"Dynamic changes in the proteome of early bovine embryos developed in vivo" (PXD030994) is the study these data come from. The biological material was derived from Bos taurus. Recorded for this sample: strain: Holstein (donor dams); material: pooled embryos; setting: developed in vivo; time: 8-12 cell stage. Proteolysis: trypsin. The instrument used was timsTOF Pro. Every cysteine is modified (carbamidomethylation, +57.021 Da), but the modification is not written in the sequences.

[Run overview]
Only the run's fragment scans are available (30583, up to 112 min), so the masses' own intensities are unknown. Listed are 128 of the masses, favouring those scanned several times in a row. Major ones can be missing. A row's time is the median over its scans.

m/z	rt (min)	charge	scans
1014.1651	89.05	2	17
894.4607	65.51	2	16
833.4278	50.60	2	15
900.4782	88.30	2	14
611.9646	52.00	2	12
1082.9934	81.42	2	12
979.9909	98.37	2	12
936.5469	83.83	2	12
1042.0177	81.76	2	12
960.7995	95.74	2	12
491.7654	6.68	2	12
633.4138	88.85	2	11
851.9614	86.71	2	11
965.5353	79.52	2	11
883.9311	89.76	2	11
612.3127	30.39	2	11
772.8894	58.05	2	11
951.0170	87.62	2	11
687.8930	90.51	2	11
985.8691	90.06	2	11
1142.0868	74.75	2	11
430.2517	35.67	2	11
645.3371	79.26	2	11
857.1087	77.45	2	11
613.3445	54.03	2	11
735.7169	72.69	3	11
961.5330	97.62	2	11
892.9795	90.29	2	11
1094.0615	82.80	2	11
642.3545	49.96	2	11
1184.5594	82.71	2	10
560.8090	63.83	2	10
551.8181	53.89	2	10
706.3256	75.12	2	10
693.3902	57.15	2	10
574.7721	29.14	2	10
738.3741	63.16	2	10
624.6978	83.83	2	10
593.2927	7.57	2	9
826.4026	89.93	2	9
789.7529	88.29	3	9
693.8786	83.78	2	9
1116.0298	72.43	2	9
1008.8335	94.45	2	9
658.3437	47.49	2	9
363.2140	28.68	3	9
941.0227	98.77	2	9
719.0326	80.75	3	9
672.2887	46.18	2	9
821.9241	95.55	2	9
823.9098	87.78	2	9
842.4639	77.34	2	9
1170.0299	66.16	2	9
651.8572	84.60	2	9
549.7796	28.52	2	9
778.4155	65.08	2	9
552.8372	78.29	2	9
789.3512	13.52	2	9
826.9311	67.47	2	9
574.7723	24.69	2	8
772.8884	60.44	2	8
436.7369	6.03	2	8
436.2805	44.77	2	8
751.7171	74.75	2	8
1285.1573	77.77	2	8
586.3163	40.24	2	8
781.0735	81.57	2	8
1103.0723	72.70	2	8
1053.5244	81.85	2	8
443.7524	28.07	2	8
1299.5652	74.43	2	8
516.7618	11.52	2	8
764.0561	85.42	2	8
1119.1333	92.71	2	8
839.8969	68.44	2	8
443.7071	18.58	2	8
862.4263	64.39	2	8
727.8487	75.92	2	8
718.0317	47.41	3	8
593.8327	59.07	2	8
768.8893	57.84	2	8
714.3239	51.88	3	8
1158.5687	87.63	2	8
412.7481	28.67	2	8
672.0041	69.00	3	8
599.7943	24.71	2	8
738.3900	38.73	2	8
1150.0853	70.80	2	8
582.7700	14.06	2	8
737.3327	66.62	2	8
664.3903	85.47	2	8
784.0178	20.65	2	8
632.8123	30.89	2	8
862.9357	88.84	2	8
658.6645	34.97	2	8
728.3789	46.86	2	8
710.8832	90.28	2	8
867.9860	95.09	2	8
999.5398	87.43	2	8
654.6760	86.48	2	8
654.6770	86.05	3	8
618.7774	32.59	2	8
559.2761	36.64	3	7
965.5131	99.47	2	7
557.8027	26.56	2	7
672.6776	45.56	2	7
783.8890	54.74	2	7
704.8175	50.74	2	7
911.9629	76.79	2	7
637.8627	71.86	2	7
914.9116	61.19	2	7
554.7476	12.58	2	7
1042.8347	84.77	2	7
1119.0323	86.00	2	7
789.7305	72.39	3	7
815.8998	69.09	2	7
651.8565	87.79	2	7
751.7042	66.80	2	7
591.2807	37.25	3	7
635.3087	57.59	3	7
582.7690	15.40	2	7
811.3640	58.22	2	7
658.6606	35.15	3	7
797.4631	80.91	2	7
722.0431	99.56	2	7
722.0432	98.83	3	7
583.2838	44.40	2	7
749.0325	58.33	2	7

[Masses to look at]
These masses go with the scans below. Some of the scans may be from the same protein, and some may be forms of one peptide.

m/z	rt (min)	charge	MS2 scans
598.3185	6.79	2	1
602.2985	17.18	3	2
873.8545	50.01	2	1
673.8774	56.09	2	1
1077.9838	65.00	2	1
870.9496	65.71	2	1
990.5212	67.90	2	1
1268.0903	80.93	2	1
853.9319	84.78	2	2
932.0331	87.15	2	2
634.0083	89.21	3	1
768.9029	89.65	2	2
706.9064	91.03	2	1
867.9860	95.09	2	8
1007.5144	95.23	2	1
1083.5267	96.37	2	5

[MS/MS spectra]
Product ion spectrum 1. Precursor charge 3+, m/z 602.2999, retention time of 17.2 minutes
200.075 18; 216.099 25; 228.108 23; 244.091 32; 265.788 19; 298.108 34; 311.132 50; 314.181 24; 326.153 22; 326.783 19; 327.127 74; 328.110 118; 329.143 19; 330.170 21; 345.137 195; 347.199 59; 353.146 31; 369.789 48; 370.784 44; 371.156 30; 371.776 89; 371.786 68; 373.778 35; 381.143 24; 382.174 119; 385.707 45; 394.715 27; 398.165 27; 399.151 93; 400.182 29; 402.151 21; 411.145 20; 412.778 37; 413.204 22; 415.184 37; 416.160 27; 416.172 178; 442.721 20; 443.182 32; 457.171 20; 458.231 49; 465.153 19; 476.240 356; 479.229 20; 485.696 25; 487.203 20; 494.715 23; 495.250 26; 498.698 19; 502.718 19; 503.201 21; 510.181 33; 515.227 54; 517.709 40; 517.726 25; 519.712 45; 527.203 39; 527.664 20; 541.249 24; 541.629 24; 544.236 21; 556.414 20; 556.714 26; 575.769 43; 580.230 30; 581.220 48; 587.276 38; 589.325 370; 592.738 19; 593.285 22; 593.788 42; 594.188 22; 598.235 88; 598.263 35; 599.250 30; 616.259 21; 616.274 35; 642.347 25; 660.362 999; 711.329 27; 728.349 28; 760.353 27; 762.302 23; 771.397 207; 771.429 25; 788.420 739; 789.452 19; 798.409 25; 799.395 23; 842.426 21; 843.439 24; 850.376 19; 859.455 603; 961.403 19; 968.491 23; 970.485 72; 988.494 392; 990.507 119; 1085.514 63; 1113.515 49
Labelled peaks: -
Peptide call: none found

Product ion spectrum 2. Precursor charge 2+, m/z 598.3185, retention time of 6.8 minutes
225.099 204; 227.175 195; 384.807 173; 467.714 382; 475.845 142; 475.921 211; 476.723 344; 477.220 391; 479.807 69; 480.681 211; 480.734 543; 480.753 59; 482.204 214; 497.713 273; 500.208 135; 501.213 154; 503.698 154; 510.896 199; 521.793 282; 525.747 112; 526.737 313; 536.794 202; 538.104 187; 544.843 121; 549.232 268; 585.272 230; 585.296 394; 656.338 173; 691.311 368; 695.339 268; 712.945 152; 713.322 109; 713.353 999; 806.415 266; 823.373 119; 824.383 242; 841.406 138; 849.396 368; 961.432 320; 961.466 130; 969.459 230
Labelled peaks: 585.296 -> y5; 656.338 -> y6; 713.353 -> y7; 841.406 -> y8; 969.459 -> y9; 227.175 -> b2; 695.339 -> y7-18; 824.383 -> y8-17; 476.723 -> y9-17^2; 477.220 -> y9-17^2 iso1
Peptide call: LIQQGADVHSK - 0.99
From: TSC complex subunit 1 (TSC1, A0AAA9SWW0)

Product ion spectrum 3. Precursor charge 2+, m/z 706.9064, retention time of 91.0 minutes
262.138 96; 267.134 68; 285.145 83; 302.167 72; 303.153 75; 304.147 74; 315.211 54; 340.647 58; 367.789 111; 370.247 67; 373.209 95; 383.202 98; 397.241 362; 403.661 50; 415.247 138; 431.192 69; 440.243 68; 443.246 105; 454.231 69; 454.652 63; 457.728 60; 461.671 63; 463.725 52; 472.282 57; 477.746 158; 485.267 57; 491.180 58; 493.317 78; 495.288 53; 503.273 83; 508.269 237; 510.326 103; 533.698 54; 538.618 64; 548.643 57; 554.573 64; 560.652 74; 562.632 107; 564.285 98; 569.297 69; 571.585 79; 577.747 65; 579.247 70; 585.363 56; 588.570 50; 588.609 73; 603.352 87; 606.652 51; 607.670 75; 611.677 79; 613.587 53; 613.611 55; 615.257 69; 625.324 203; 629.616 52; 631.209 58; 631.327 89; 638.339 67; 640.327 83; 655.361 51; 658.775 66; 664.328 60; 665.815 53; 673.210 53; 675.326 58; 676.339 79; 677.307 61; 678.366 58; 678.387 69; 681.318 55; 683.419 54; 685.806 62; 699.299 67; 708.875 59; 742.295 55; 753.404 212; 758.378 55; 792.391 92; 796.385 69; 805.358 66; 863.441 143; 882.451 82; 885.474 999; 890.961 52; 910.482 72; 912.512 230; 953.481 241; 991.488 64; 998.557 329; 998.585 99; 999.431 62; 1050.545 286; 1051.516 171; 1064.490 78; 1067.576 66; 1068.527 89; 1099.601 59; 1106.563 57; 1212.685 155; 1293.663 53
Labelled peaks: 503.273 -> y5; 885.474 -> y8; 998.557 -> y9; 1099.601 -> y10; 1212.685 -> y11; 415.247 -> b4; 485.267 -> y5-18; 397.241 -> b4-18; 510.326 -> b5-18; 383.202 -> internal PWV; 625.324 -> internal PWVEL
Peptide call: SILTLPWVELGGK - 0.90
From: Oxysterol-binding protein (OSBPL10, F1MFD9)

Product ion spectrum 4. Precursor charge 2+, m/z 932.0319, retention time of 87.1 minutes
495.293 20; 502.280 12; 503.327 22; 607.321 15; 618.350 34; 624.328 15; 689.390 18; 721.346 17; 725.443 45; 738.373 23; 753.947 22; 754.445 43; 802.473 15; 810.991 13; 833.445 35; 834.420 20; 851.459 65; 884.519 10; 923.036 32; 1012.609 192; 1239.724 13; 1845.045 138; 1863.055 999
Labelled peaks: 503.327 -> y4; 618.350 -> y5; 689.390 -> y6; 802.473 -> y7; 1012.609 -> y9; 1239.724 -> y11; 725.443 -> y13^2; 753.947 -> y14^2; 624.328 -> b7; 738.373 -> b8; 851.459 -> b9; 721.346 -> b8-17; 833.445 -> b9-18; 834.420 -> b9-17; 923.036 -> precursor-18^2; 1863.055 -> precursor
Peptide call: EGGLGPLNIPLLADVTRK - 0.99
From: Peroxiredoxin-2 (PRDX2, Q9BGI3)

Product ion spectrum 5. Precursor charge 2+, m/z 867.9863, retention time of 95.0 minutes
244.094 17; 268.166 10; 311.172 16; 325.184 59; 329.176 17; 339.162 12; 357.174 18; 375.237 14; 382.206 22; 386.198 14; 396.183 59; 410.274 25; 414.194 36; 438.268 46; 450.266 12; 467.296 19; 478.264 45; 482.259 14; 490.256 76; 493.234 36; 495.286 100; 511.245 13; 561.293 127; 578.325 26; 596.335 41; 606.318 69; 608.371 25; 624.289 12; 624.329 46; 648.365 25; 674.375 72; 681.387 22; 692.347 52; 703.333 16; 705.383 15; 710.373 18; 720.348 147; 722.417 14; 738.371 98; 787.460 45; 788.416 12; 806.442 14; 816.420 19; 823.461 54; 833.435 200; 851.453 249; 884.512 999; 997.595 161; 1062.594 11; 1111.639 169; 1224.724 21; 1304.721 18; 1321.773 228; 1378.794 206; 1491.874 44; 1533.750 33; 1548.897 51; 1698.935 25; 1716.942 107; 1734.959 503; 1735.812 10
Compared with scan 4, this peptide measures about 128.09 Da lighter. Recurring here: scan 4's b7, b8 and b9. Shifted by that mass: scan 4's y5 to 490.256 (y4 here), y6 to 561.293 (y5 here), y7 to 674.375 (y6 here), y9 to 884.512 (y8 here), y11 to 1111.639 (y10 here).
Labelled peaks: 490.256 -> y4; 561.293 -> y5; 674.375 -> y6; 787.460 -> y7; 884.512 -> y8; 997.595 -> y9; 1111.639 -> y10; 1224.724 -> y11; 1321.773 -> y12; 1378.794 -> y13; 1491.874 -> y14; 1548.897 -> y15; 244.094 -> b3; 357.174 -> b4; 414.194 -> b5; 511.245 -> b6; 624.329 -> b7; 738.371 -> b8; 851.453 -> b9; 681.387 -> y13-17^2; 339.162 -> b4-18; 396.183 -> b5-18; 493.234 -> b6-18; 606.318 -> b7-18; 386.198 -> a5; 596.335 -> a7; 710.373 -> a8; 823.461 -> a9; 1734.959 -> precursor; 325.184 -> internal PLN; 382.206 -> internal GPLN; 438.268 -> internal PLNI
Peptide call: EGGLGPLNIPLLADVTR - 0.99
From: Peroxiredoxin-2 (PRDX2, Q9BGI3)

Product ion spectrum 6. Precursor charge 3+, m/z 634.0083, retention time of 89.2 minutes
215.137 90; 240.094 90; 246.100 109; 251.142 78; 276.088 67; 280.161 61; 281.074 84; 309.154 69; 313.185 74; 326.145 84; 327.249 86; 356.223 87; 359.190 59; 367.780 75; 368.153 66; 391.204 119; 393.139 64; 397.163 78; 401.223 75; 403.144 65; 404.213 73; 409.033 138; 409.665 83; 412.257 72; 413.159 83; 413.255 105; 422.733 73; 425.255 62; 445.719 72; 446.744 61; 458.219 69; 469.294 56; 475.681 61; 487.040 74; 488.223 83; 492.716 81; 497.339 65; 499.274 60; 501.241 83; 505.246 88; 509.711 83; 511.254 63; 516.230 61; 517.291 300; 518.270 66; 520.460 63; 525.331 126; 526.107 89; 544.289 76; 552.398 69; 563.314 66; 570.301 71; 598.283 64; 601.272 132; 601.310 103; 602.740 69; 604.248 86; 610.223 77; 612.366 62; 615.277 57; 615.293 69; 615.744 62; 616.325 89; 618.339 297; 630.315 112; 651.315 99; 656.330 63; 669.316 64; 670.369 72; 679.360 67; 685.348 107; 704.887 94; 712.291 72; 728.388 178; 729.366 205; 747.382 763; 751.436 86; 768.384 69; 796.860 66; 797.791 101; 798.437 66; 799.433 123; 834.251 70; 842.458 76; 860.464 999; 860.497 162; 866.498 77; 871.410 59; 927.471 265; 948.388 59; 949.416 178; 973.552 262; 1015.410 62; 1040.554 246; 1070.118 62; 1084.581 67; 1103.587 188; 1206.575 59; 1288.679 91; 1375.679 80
Labelled peaks: 404.213 -> y3; 517.291 -> y4; 618.339 -> y5; 747.382 -> y6; 860.464 -> y7; 973.552 -> y8; 616.325 -> y10^2; 1288.679 -> y11; 1375.679 -> y12; 313.185 -> b3; 412.257 -> b4; 525.331 -> b5; 612.366 -> b6; 798.437 -> b8; 927.471 -> b9; 1040.554 -> b10; 499.274 -> y4-18; 601.310 -> y5-17; 729.366 -> y6-18; 842.458 -> y7-18; 1084.581 -> y9-18; 497.339 -> a5; 403.144 -> internal SGEE
Peptide call: AQLVLSGEELLETLQEK - 0.99
From: Glutamate--cysteine ligase (GCLC, A0A3Q1MN33)

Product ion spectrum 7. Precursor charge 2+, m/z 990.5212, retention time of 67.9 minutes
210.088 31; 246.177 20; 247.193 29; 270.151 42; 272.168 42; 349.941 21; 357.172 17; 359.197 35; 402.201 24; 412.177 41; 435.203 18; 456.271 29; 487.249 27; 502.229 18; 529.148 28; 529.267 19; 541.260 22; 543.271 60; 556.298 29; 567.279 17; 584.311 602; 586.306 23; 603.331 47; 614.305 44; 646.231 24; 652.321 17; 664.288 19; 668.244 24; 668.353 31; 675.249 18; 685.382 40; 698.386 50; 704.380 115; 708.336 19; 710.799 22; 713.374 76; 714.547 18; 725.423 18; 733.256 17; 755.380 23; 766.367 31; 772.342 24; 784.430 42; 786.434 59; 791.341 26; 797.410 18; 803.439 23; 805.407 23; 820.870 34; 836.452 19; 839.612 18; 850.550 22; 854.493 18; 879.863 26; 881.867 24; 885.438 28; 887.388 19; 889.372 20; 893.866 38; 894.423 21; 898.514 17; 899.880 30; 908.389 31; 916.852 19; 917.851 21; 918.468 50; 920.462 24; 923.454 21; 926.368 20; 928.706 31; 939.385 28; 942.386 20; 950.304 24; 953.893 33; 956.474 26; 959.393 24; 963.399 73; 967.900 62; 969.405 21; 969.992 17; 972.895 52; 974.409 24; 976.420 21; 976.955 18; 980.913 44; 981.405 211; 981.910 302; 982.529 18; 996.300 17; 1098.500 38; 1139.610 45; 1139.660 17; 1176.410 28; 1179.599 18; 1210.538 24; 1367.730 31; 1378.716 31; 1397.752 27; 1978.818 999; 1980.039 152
Labelled peaks: 272.168 -> y2; 359.197 -> y3; 487.249 -> y4; 584.311 -> y5; 784.430 -> y7; 1139.610 -> y10; 543.271 -> b6; 614.305 -> b7; 713.374 -> b8; 567.279 -> y5-17; 412.177 -> b5-18; 1179.599 -> b12-17; 1378.716 -> b14-18; 685.382 -> a8; 1980.039 -> precursor
Peptide call: GDSVALAVQNQLSIPQSPR - 0.90
From: non-specific serine/threonine protein kinase (STK16, A0AAA9S6U8)

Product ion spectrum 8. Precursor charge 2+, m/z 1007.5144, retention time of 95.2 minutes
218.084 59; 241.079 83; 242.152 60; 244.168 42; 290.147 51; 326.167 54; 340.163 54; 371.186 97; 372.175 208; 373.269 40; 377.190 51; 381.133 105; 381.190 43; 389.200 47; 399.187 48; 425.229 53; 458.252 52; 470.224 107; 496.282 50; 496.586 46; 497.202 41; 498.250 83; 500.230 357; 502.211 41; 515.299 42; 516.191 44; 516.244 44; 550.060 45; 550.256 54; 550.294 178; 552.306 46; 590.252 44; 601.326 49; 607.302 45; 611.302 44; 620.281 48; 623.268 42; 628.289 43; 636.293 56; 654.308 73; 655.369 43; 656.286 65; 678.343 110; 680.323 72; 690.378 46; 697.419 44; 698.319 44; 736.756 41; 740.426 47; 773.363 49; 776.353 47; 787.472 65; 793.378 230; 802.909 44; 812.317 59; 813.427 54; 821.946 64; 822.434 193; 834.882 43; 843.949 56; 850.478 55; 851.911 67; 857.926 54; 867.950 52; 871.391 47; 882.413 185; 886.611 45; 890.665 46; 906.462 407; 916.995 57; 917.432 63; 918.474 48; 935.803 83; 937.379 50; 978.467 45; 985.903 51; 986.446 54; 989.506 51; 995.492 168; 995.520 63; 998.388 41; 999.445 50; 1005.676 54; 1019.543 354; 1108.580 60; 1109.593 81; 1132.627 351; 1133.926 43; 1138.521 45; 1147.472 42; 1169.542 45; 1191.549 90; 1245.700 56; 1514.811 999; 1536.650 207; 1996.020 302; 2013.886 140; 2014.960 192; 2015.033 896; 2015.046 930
Labelled peaks: 290.147 -> y2; 550.294 -> y4; 793.378 -> y6; 906.462 -> y7; 1019.543 -> y8; 1132.627 -> y9; 1245.700 -> y10; 1514.811 -> y13; 821.946 -> y14^2; 372.175 -> b3; 500.230 -> b4; 654.308 -> b6; 882.413 -> b8; 995.492 -> b9; 1108.580 -> b10; 776.353 -> y6-17; 813.427 -> y14-17^2; 241.079 -> b2-18; 636.293 -> b6-18; 978.467 -> b9-17; 1109.593 -> b10 iso1
Peptide call: EEIQPGDIIIIDQFIDR - 0.99
From: S-methyl-5'-thioadenosine phosphorylase (MTAP, Q3MHF7)

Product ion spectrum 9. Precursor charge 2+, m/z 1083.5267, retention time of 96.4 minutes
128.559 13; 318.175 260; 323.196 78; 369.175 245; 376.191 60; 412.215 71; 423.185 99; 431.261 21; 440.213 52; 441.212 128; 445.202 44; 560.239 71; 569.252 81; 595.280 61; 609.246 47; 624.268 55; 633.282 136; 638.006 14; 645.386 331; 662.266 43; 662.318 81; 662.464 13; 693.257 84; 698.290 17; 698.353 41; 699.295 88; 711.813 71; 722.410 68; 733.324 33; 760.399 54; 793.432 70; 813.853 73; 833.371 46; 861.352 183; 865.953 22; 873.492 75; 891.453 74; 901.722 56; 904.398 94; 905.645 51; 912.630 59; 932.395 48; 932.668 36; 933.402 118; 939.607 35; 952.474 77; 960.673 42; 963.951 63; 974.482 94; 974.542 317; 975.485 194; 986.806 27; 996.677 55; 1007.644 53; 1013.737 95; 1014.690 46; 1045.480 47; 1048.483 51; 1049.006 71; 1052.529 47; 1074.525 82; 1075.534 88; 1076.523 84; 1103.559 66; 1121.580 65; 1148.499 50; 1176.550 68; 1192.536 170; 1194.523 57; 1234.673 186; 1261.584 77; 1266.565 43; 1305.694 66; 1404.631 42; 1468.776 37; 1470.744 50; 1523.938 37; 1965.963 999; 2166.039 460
Labelled peaks: 318.175 -> y3; 431.261 -> y4; 645.386 -> y6; 873.492 -> y8; 974.542 -> y9; 1121.580 -> y10; 1234.673 -> y11; 1305.694 -> y12; 1468.776 -> y13; 1965.963 -> y18; 369.175 -> b4; 440.213 -> b5; 569.252 -> b6; 698.290 -> b7; 861.352 -> b8; 932.395 -> b9; 1045.480 -> b10; 1192.536 -> b11; 1103.559 -> y10-18; 974.482 -> y18-18^2; 412.215 -> a5; 904.398 -> a9; 1074.525 -> precursor-18^2; 2166.039 -> precursor
Peptide call: AEPAAEEYALM[Oxidation]TIDTIINGK - 0.99
From: Glutamate--cysteine ligase (GCLC, A0A3Q1MN33)

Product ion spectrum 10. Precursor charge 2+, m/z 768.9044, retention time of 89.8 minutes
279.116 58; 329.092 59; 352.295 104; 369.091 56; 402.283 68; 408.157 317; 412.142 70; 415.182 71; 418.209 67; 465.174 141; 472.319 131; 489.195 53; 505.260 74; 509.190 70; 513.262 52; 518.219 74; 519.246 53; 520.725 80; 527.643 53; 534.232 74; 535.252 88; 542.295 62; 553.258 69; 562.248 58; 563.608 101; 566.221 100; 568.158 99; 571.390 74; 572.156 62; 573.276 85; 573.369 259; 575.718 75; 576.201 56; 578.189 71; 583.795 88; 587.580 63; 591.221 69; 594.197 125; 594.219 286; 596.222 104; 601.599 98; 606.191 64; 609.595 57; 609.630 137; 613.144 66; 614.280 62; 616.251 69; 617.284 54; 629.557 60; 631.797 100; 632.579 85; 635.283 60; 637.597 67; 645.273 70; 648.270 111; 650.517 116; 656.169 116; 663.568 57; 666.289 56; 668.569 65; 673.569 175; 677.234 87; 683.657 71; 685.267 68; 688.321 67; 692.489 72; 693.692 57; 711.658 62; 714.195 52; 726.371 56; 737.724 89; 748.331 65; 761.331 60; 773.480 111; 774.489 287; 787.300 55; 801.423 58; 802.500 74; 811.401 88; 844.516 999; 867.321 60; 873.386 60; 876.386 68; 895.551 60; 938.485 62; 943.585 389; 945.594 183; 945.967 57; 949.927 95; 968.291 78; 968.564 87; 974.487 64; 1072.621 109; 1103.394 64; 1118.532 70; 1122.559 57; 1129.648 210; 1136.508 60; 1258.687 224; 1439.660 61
Labelled peaks: 472.319 -> y4; 573.369 -> y5; 773.480 -> y7; 844.516 -> y8; 943.585 -> y9; 1072.621 -> y10; 1129.648 -> y11; 1258.687 -> y12; 279.116 -> b2; 408.157 -> b3; 465.174 -> b4; 594.219 -> b5; 1136.508 -> b11; 576.201 -> b5-18; 566.221 -> a5
Peptide call: MFEGEVASLTAILR - 0.99
From: protein-ribulosamine 3-kinase (FN3KRP, Q0P592)

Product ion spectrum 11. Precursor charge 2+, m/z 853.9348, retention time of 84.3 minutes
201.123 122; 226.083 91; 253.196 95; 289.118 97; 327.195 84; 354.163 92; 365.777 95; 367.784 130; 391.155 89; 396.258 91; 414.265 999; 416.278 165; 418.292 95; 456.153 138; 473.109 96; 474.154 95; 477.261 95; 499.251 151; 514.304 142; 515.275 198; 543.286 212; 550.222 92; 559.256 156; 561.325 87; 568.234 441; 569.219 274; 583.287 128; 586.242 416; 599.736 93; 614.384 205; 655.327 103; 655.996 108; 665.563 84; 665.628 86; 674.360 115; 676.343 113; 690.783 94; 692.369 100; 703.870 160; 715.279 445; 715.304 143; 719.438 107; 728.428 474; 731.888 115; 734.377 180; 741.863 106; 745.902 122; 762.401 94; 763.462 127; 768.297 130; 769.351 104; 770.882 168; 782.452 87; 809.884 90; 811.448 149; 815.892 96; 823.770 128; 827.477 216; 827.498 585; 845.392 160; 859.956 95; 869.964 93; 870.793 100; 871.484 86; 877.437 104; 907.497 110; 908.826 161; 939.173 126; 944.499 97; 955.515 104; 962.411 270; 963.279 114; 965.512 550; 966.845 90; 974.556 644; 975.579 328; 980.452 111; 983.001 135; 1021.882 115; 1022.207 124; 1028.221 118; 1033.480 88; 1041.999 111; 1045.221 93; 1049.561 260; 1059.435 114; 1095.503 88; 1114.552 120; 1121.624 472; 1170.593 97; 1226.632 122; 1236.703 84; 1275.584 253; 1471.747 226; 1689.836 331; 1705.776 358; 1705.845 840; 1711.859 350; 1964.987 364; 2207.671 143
Labelled peaks: 414.265 -> y4; 614.384 -> y6; 728.428 -> y7; 827.498 -> y8; 974.556 -> y9; 1121.624 -> y10; 561.325 -> y10^2; 586.242 -> b5; 396.258 -> y4-18; 226.083 -> b2-18; 568.234 -> b5-18; 569.219 -> b5-17; 715.304 -> b6-18; 962.411 -> b8-17; 1275.584 -> b11-18
Peptide call: ENDNLFFVNSIPLGK - 0.90
From: DnaJ homolog subfamily B member 13 (DNAJB13, Q3SZW9)

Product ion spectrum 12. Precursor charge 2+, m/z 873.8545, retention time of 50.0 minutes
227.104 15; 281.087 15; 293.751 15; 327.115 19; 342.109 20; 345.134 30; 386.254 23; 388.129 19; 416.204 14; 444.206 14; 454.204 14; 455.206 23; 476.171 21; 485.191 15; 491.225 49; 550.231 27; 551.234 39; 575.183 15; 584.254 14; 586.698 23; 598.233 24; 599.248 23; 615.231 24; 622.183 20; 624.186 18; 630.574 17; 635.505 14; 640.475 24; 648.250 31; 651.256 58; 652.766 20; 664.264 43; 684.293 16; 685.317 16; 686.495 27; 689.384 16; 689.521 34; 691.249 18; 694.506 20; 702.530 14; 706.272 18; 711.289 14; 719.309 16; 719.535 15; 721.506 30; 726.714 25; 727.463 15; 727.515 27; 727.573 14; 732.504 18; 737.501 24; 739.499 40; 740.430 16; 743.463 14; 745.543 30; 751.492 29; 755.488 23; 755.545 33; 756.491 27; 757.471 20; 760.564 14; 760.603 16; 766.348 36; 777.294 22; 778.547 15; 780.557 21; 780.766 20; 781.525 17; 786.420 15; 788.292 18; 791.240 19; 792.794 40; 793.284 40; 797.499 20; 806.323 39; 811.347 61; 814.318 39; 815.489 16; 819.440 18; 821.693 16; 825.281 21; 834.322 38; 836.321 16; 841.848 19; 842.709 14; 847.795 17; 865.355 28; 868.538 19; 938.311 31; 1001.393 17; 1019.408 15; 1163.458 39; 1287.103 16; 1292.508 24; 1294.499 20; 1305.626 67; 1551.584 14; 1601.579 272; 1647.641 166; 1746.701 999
Labelled peaks: 491.225 -> y4; 651.256 -> y5; 814.318 -> y6; 1163.458 -> y8; 1292.508 -> y9; 1647.641 -> y12; 455.206 -> b4; 584.254 -> b5; 1746.701 -> precursor
Peptide call: VPEEEYWYCPSCK - 0.90
From: E3 ubiquitin-protein ligase UHRF (UHRF2, F1MFX7)

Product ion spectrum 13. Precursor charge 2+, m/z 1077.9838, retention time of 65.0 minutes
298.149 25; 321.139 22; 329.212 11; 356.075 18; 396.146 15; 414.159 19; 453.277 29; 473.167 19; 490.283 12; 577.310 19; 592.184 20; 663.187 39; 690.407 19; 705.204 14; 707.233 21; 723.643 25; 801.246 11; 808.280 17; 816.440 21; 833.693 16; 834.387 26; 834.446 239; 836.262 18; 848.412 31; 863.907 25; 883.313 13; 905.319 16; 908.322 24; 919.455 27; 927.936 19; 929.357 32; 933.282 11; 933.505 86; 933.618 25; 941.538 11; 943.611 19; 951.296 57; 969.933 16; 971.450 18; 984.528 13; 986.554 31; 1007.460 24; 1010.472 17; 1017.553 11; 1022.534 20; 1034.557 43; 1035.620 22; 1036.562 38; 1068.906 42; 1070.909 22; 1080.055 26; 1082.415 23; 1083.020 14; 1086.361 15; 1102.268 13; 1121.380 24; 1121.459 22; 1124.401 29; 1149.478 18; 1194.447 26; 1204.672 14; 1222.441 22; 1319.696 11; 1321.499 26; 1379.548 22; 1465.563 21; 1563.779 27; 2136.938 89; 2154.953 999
Labelled peaks: 490.283 -> y4; 577.310 -> y5; 690.407 -> y6; 834.446 -> y8; 933.505 -> y9; 1034.557 -> y10; 1204.672 -> y12; 1319.696 -> y13; 1563.779 -> y15; 969.933 -> y18^2; 707.233 -> b6; 836.262 -> b7; 951.296 -> b8; 1121.380 -> b10; 1222.441 -> b11; 1321.499 -> b12; 1465.563 -> b14; 816.440 -> y8-18; 1017.553 -> y10-17; 414.159 -> b4-18; 933.282 -> b8-18; 1194.447 -> a11; 2154.953 -> precursor
Peptide call: SESQCDEDGLTVGSLSETLK - 0.99
From: TSC complex subunit 1 (TSC1, A0AAA9SWW0)

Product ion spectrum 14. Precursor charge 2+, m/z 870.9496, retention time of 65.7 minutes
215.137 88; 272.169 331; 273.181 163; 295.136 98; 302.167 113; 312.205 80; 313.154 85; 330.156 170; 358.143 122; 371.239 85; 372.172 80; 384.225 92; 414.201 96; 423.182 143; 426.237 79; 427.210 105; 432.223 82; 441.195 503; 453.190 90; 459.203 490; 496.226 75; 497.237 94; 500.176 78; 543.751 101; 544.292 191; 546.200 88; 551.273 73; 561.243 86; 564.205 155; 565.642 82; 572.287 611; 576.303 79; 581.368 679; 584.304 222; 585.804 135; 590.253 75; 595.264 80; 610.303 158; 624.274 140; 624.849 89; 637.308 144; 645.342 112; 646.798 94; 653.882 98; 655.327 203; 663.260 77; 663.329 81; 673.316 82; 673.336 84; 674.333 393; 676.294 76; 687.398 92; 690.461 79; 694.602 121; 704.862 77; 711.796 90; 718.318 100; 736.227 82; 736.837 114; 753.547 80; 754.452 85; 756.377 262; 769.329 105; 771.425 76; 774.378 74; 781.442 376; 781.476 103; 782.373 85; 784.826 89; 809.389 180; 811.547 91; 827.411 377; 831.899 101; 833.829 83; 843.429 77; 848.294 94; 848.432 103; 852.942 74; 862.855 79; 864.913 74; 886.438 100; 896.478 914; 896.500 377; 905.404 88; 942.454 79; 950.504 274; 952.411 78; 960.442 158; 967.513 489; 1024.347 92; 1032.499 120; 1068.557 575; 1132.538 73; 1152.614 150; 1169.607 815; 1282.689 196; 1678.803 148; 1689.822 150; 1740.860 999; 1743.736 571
Labelled peaks: 272.169 -> y2; 371.239 -> y3; 581.368 -> y5; 781.442 -> y7; 896.478 -> y8; 967.513 -> y9; 1068.557 -> y10; 1169.607 -> y11; 1282.689 -> y12; 459.203 -> b4; 572.287 -> b5; 673.336 -> b6; 774.378 -> b7; 960.442 -> b9; 576.303 -> y11-18^2; 441.195 -> b4-18; 655.327 -> b6-18; 756.377 -> b7-18; 827.411 -> b8-18; 215.137 -> a2; 302.167 -> a3; 544.292 -> a5; 645.342 -> a6
Peptide call: ELSEITTADAEPLVPR - 0.99
From: TSC complex subunit 1 (TSC1, A0AAA9SWW0)

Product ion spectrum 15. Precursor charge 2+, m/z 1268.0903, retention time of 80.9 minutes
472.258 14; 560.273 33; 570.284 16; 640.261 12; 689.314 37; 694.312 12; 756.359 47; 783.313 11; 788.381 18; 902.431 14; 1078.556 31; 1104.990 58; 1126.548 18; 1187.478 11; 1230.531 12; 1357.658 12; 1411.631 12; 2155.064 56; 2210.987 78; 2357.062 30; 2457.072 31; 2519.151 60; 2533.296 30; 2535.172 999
Labelled peaks: 560.273 -> y5; 689.314 -> y6; 788.381 -> y7; 902.431 -> y8; 756.359 -> b6; 1126.548 -> b10; 640.261 -> b5-17; 2535.172 -> precursor
Peptide call: WNELNVGDVVMVNYNVESPSNR - 0.90
From: E3 ubiquitin-protein ligase UHRF (UHRF2, F1MFX7)

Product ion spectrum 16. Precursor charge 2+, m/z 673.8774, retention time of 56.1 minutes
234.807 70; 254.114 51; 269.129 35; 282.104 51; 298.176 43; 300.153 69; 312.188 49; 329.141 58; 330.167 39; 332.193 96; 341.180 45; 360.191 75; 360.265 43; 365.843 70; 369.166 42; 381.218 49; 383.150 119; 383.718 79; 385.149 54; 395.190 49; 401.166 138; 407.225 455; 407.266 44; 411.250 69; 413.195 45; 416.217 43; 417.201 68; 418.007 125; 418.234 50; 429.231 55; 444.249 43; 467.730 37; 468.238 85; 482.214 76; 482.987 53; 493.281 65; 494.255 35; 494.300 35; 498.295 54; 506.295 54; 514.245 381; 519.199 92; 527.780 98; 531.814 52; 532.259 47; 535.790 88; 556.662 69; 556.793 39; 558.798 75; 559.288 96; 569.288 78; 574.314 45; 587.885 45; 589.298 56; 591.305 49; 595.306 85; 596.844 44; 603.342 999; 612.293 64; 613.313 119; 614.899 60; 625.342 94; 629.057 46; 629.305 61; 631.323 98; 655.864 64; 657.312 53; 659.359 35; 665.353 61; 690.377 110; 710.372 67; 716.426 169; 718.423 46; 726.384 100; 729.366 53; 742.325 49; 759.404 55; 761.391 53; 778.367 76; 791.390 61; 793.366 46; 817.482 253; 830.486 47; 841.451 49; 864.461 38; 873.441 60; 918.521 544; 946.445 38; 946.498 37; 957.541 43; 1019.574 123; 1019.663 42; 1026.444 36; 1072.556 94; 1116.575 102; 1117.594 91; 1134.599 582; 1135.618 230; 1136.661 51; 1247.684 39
Labelled peaks: 407.225 -> y3; 506.295 -> y4; 603.342 -> y5; 716.426 -> y6; 817.482 -> y7; 918.521 -> y8; 1019.574 -> y9; 1134.599 -> y10; 1247.684 -> y11; 429.231 -> b4; 631.323 -> b6; 841.451 -> b8; 1116.575 -> y10-18; 1117.594 -> y10-17; 558.798 -> y10-18^2; 559.288 -> y10-17^2; 613.313 -> b6-18; 726.384 -> b7-18; 665.353 -> precursor-17^2; 312.188 -> internal TLP; 360.191 -> internal PVY
Peptide call: VIDTTTLPVYPK - 0.99
From: Oxysterol-binding protein (OSBPL10, F1MFD9)

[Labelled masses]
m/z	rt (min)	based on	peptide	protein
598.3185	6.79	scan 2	LIQQGADVHSK	TSC1
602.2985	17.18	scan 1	unknown	-
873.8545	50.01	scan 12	VPEEEYWYCPSCK	UHRF2
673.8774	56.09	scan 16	VIDTTTLPVYPK	OSBPL10
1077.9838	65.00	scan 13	SESQCDEDGLTVGSLSETLK	TSC1
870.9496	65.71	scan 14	ELSEITTADAEPLVPR	TSC1
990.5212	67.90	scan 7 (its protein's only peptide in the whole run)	GDSVALAVQNQLSIPQSPR	STK16 (rests on one peptide)
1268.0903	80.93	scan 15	WNELNVGDVVMVNYNVESPSNR	UHRF2
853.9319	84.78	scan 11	ENDNLFFVNSIPLGK	DNAJB13
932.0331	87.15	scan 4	EGGLGPLNIPLLADVTRK	PRDX2
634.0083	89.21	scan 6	AQLVLSGEELLETLQEK	GCLC
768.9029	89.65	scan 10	MFEGEVASLTAILR	FN3KRP
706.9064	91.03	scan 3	SILTLPWVELGGK	OSBPL10
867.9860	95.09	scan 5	EGGLGPLNIPLLADVTR	PRDX2
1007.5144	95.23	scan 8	EEIQPGDIIIIDQFIDR	MTAP
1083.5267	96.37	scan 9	AEPAAEEYALM[Oxidation]TIDTIINGK	GCLC

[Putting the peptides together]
- Scans 2, 13 and 14: 3 peptides of TSC complex subunit 1 (TSC1, A0AAA9SWW0). These scans cover residues 482-497, 649-659 and 1095-1114 of its 1160 residues.
- Scans 3 and 16: 2 peptides of Oxysterol-binding protein (OSBPL10, F1MFD9). These scans cover residues 601-613 and 677-688 of its 791 residues.
- Scans 4 and 5: 2 peptides of Peroxiredoxin-2 (PRDX2, Q9BGI3). These scans cover residues 94-111 of its 199 residues.
- Scans 6 and 9: 2 peptides of Glutamate--cysteine ligase (GCLC, A0A3Q1MN33). These scans cover residues 65-81 and 515-534 of its 644 residues.
- Scans 12 and 15: 2 peptides of E3 ubiquitin-protein ligase UHRF (UHRF2, F1MFX7). These scans cover residues 240-261 and 382-394 of its 802 residues.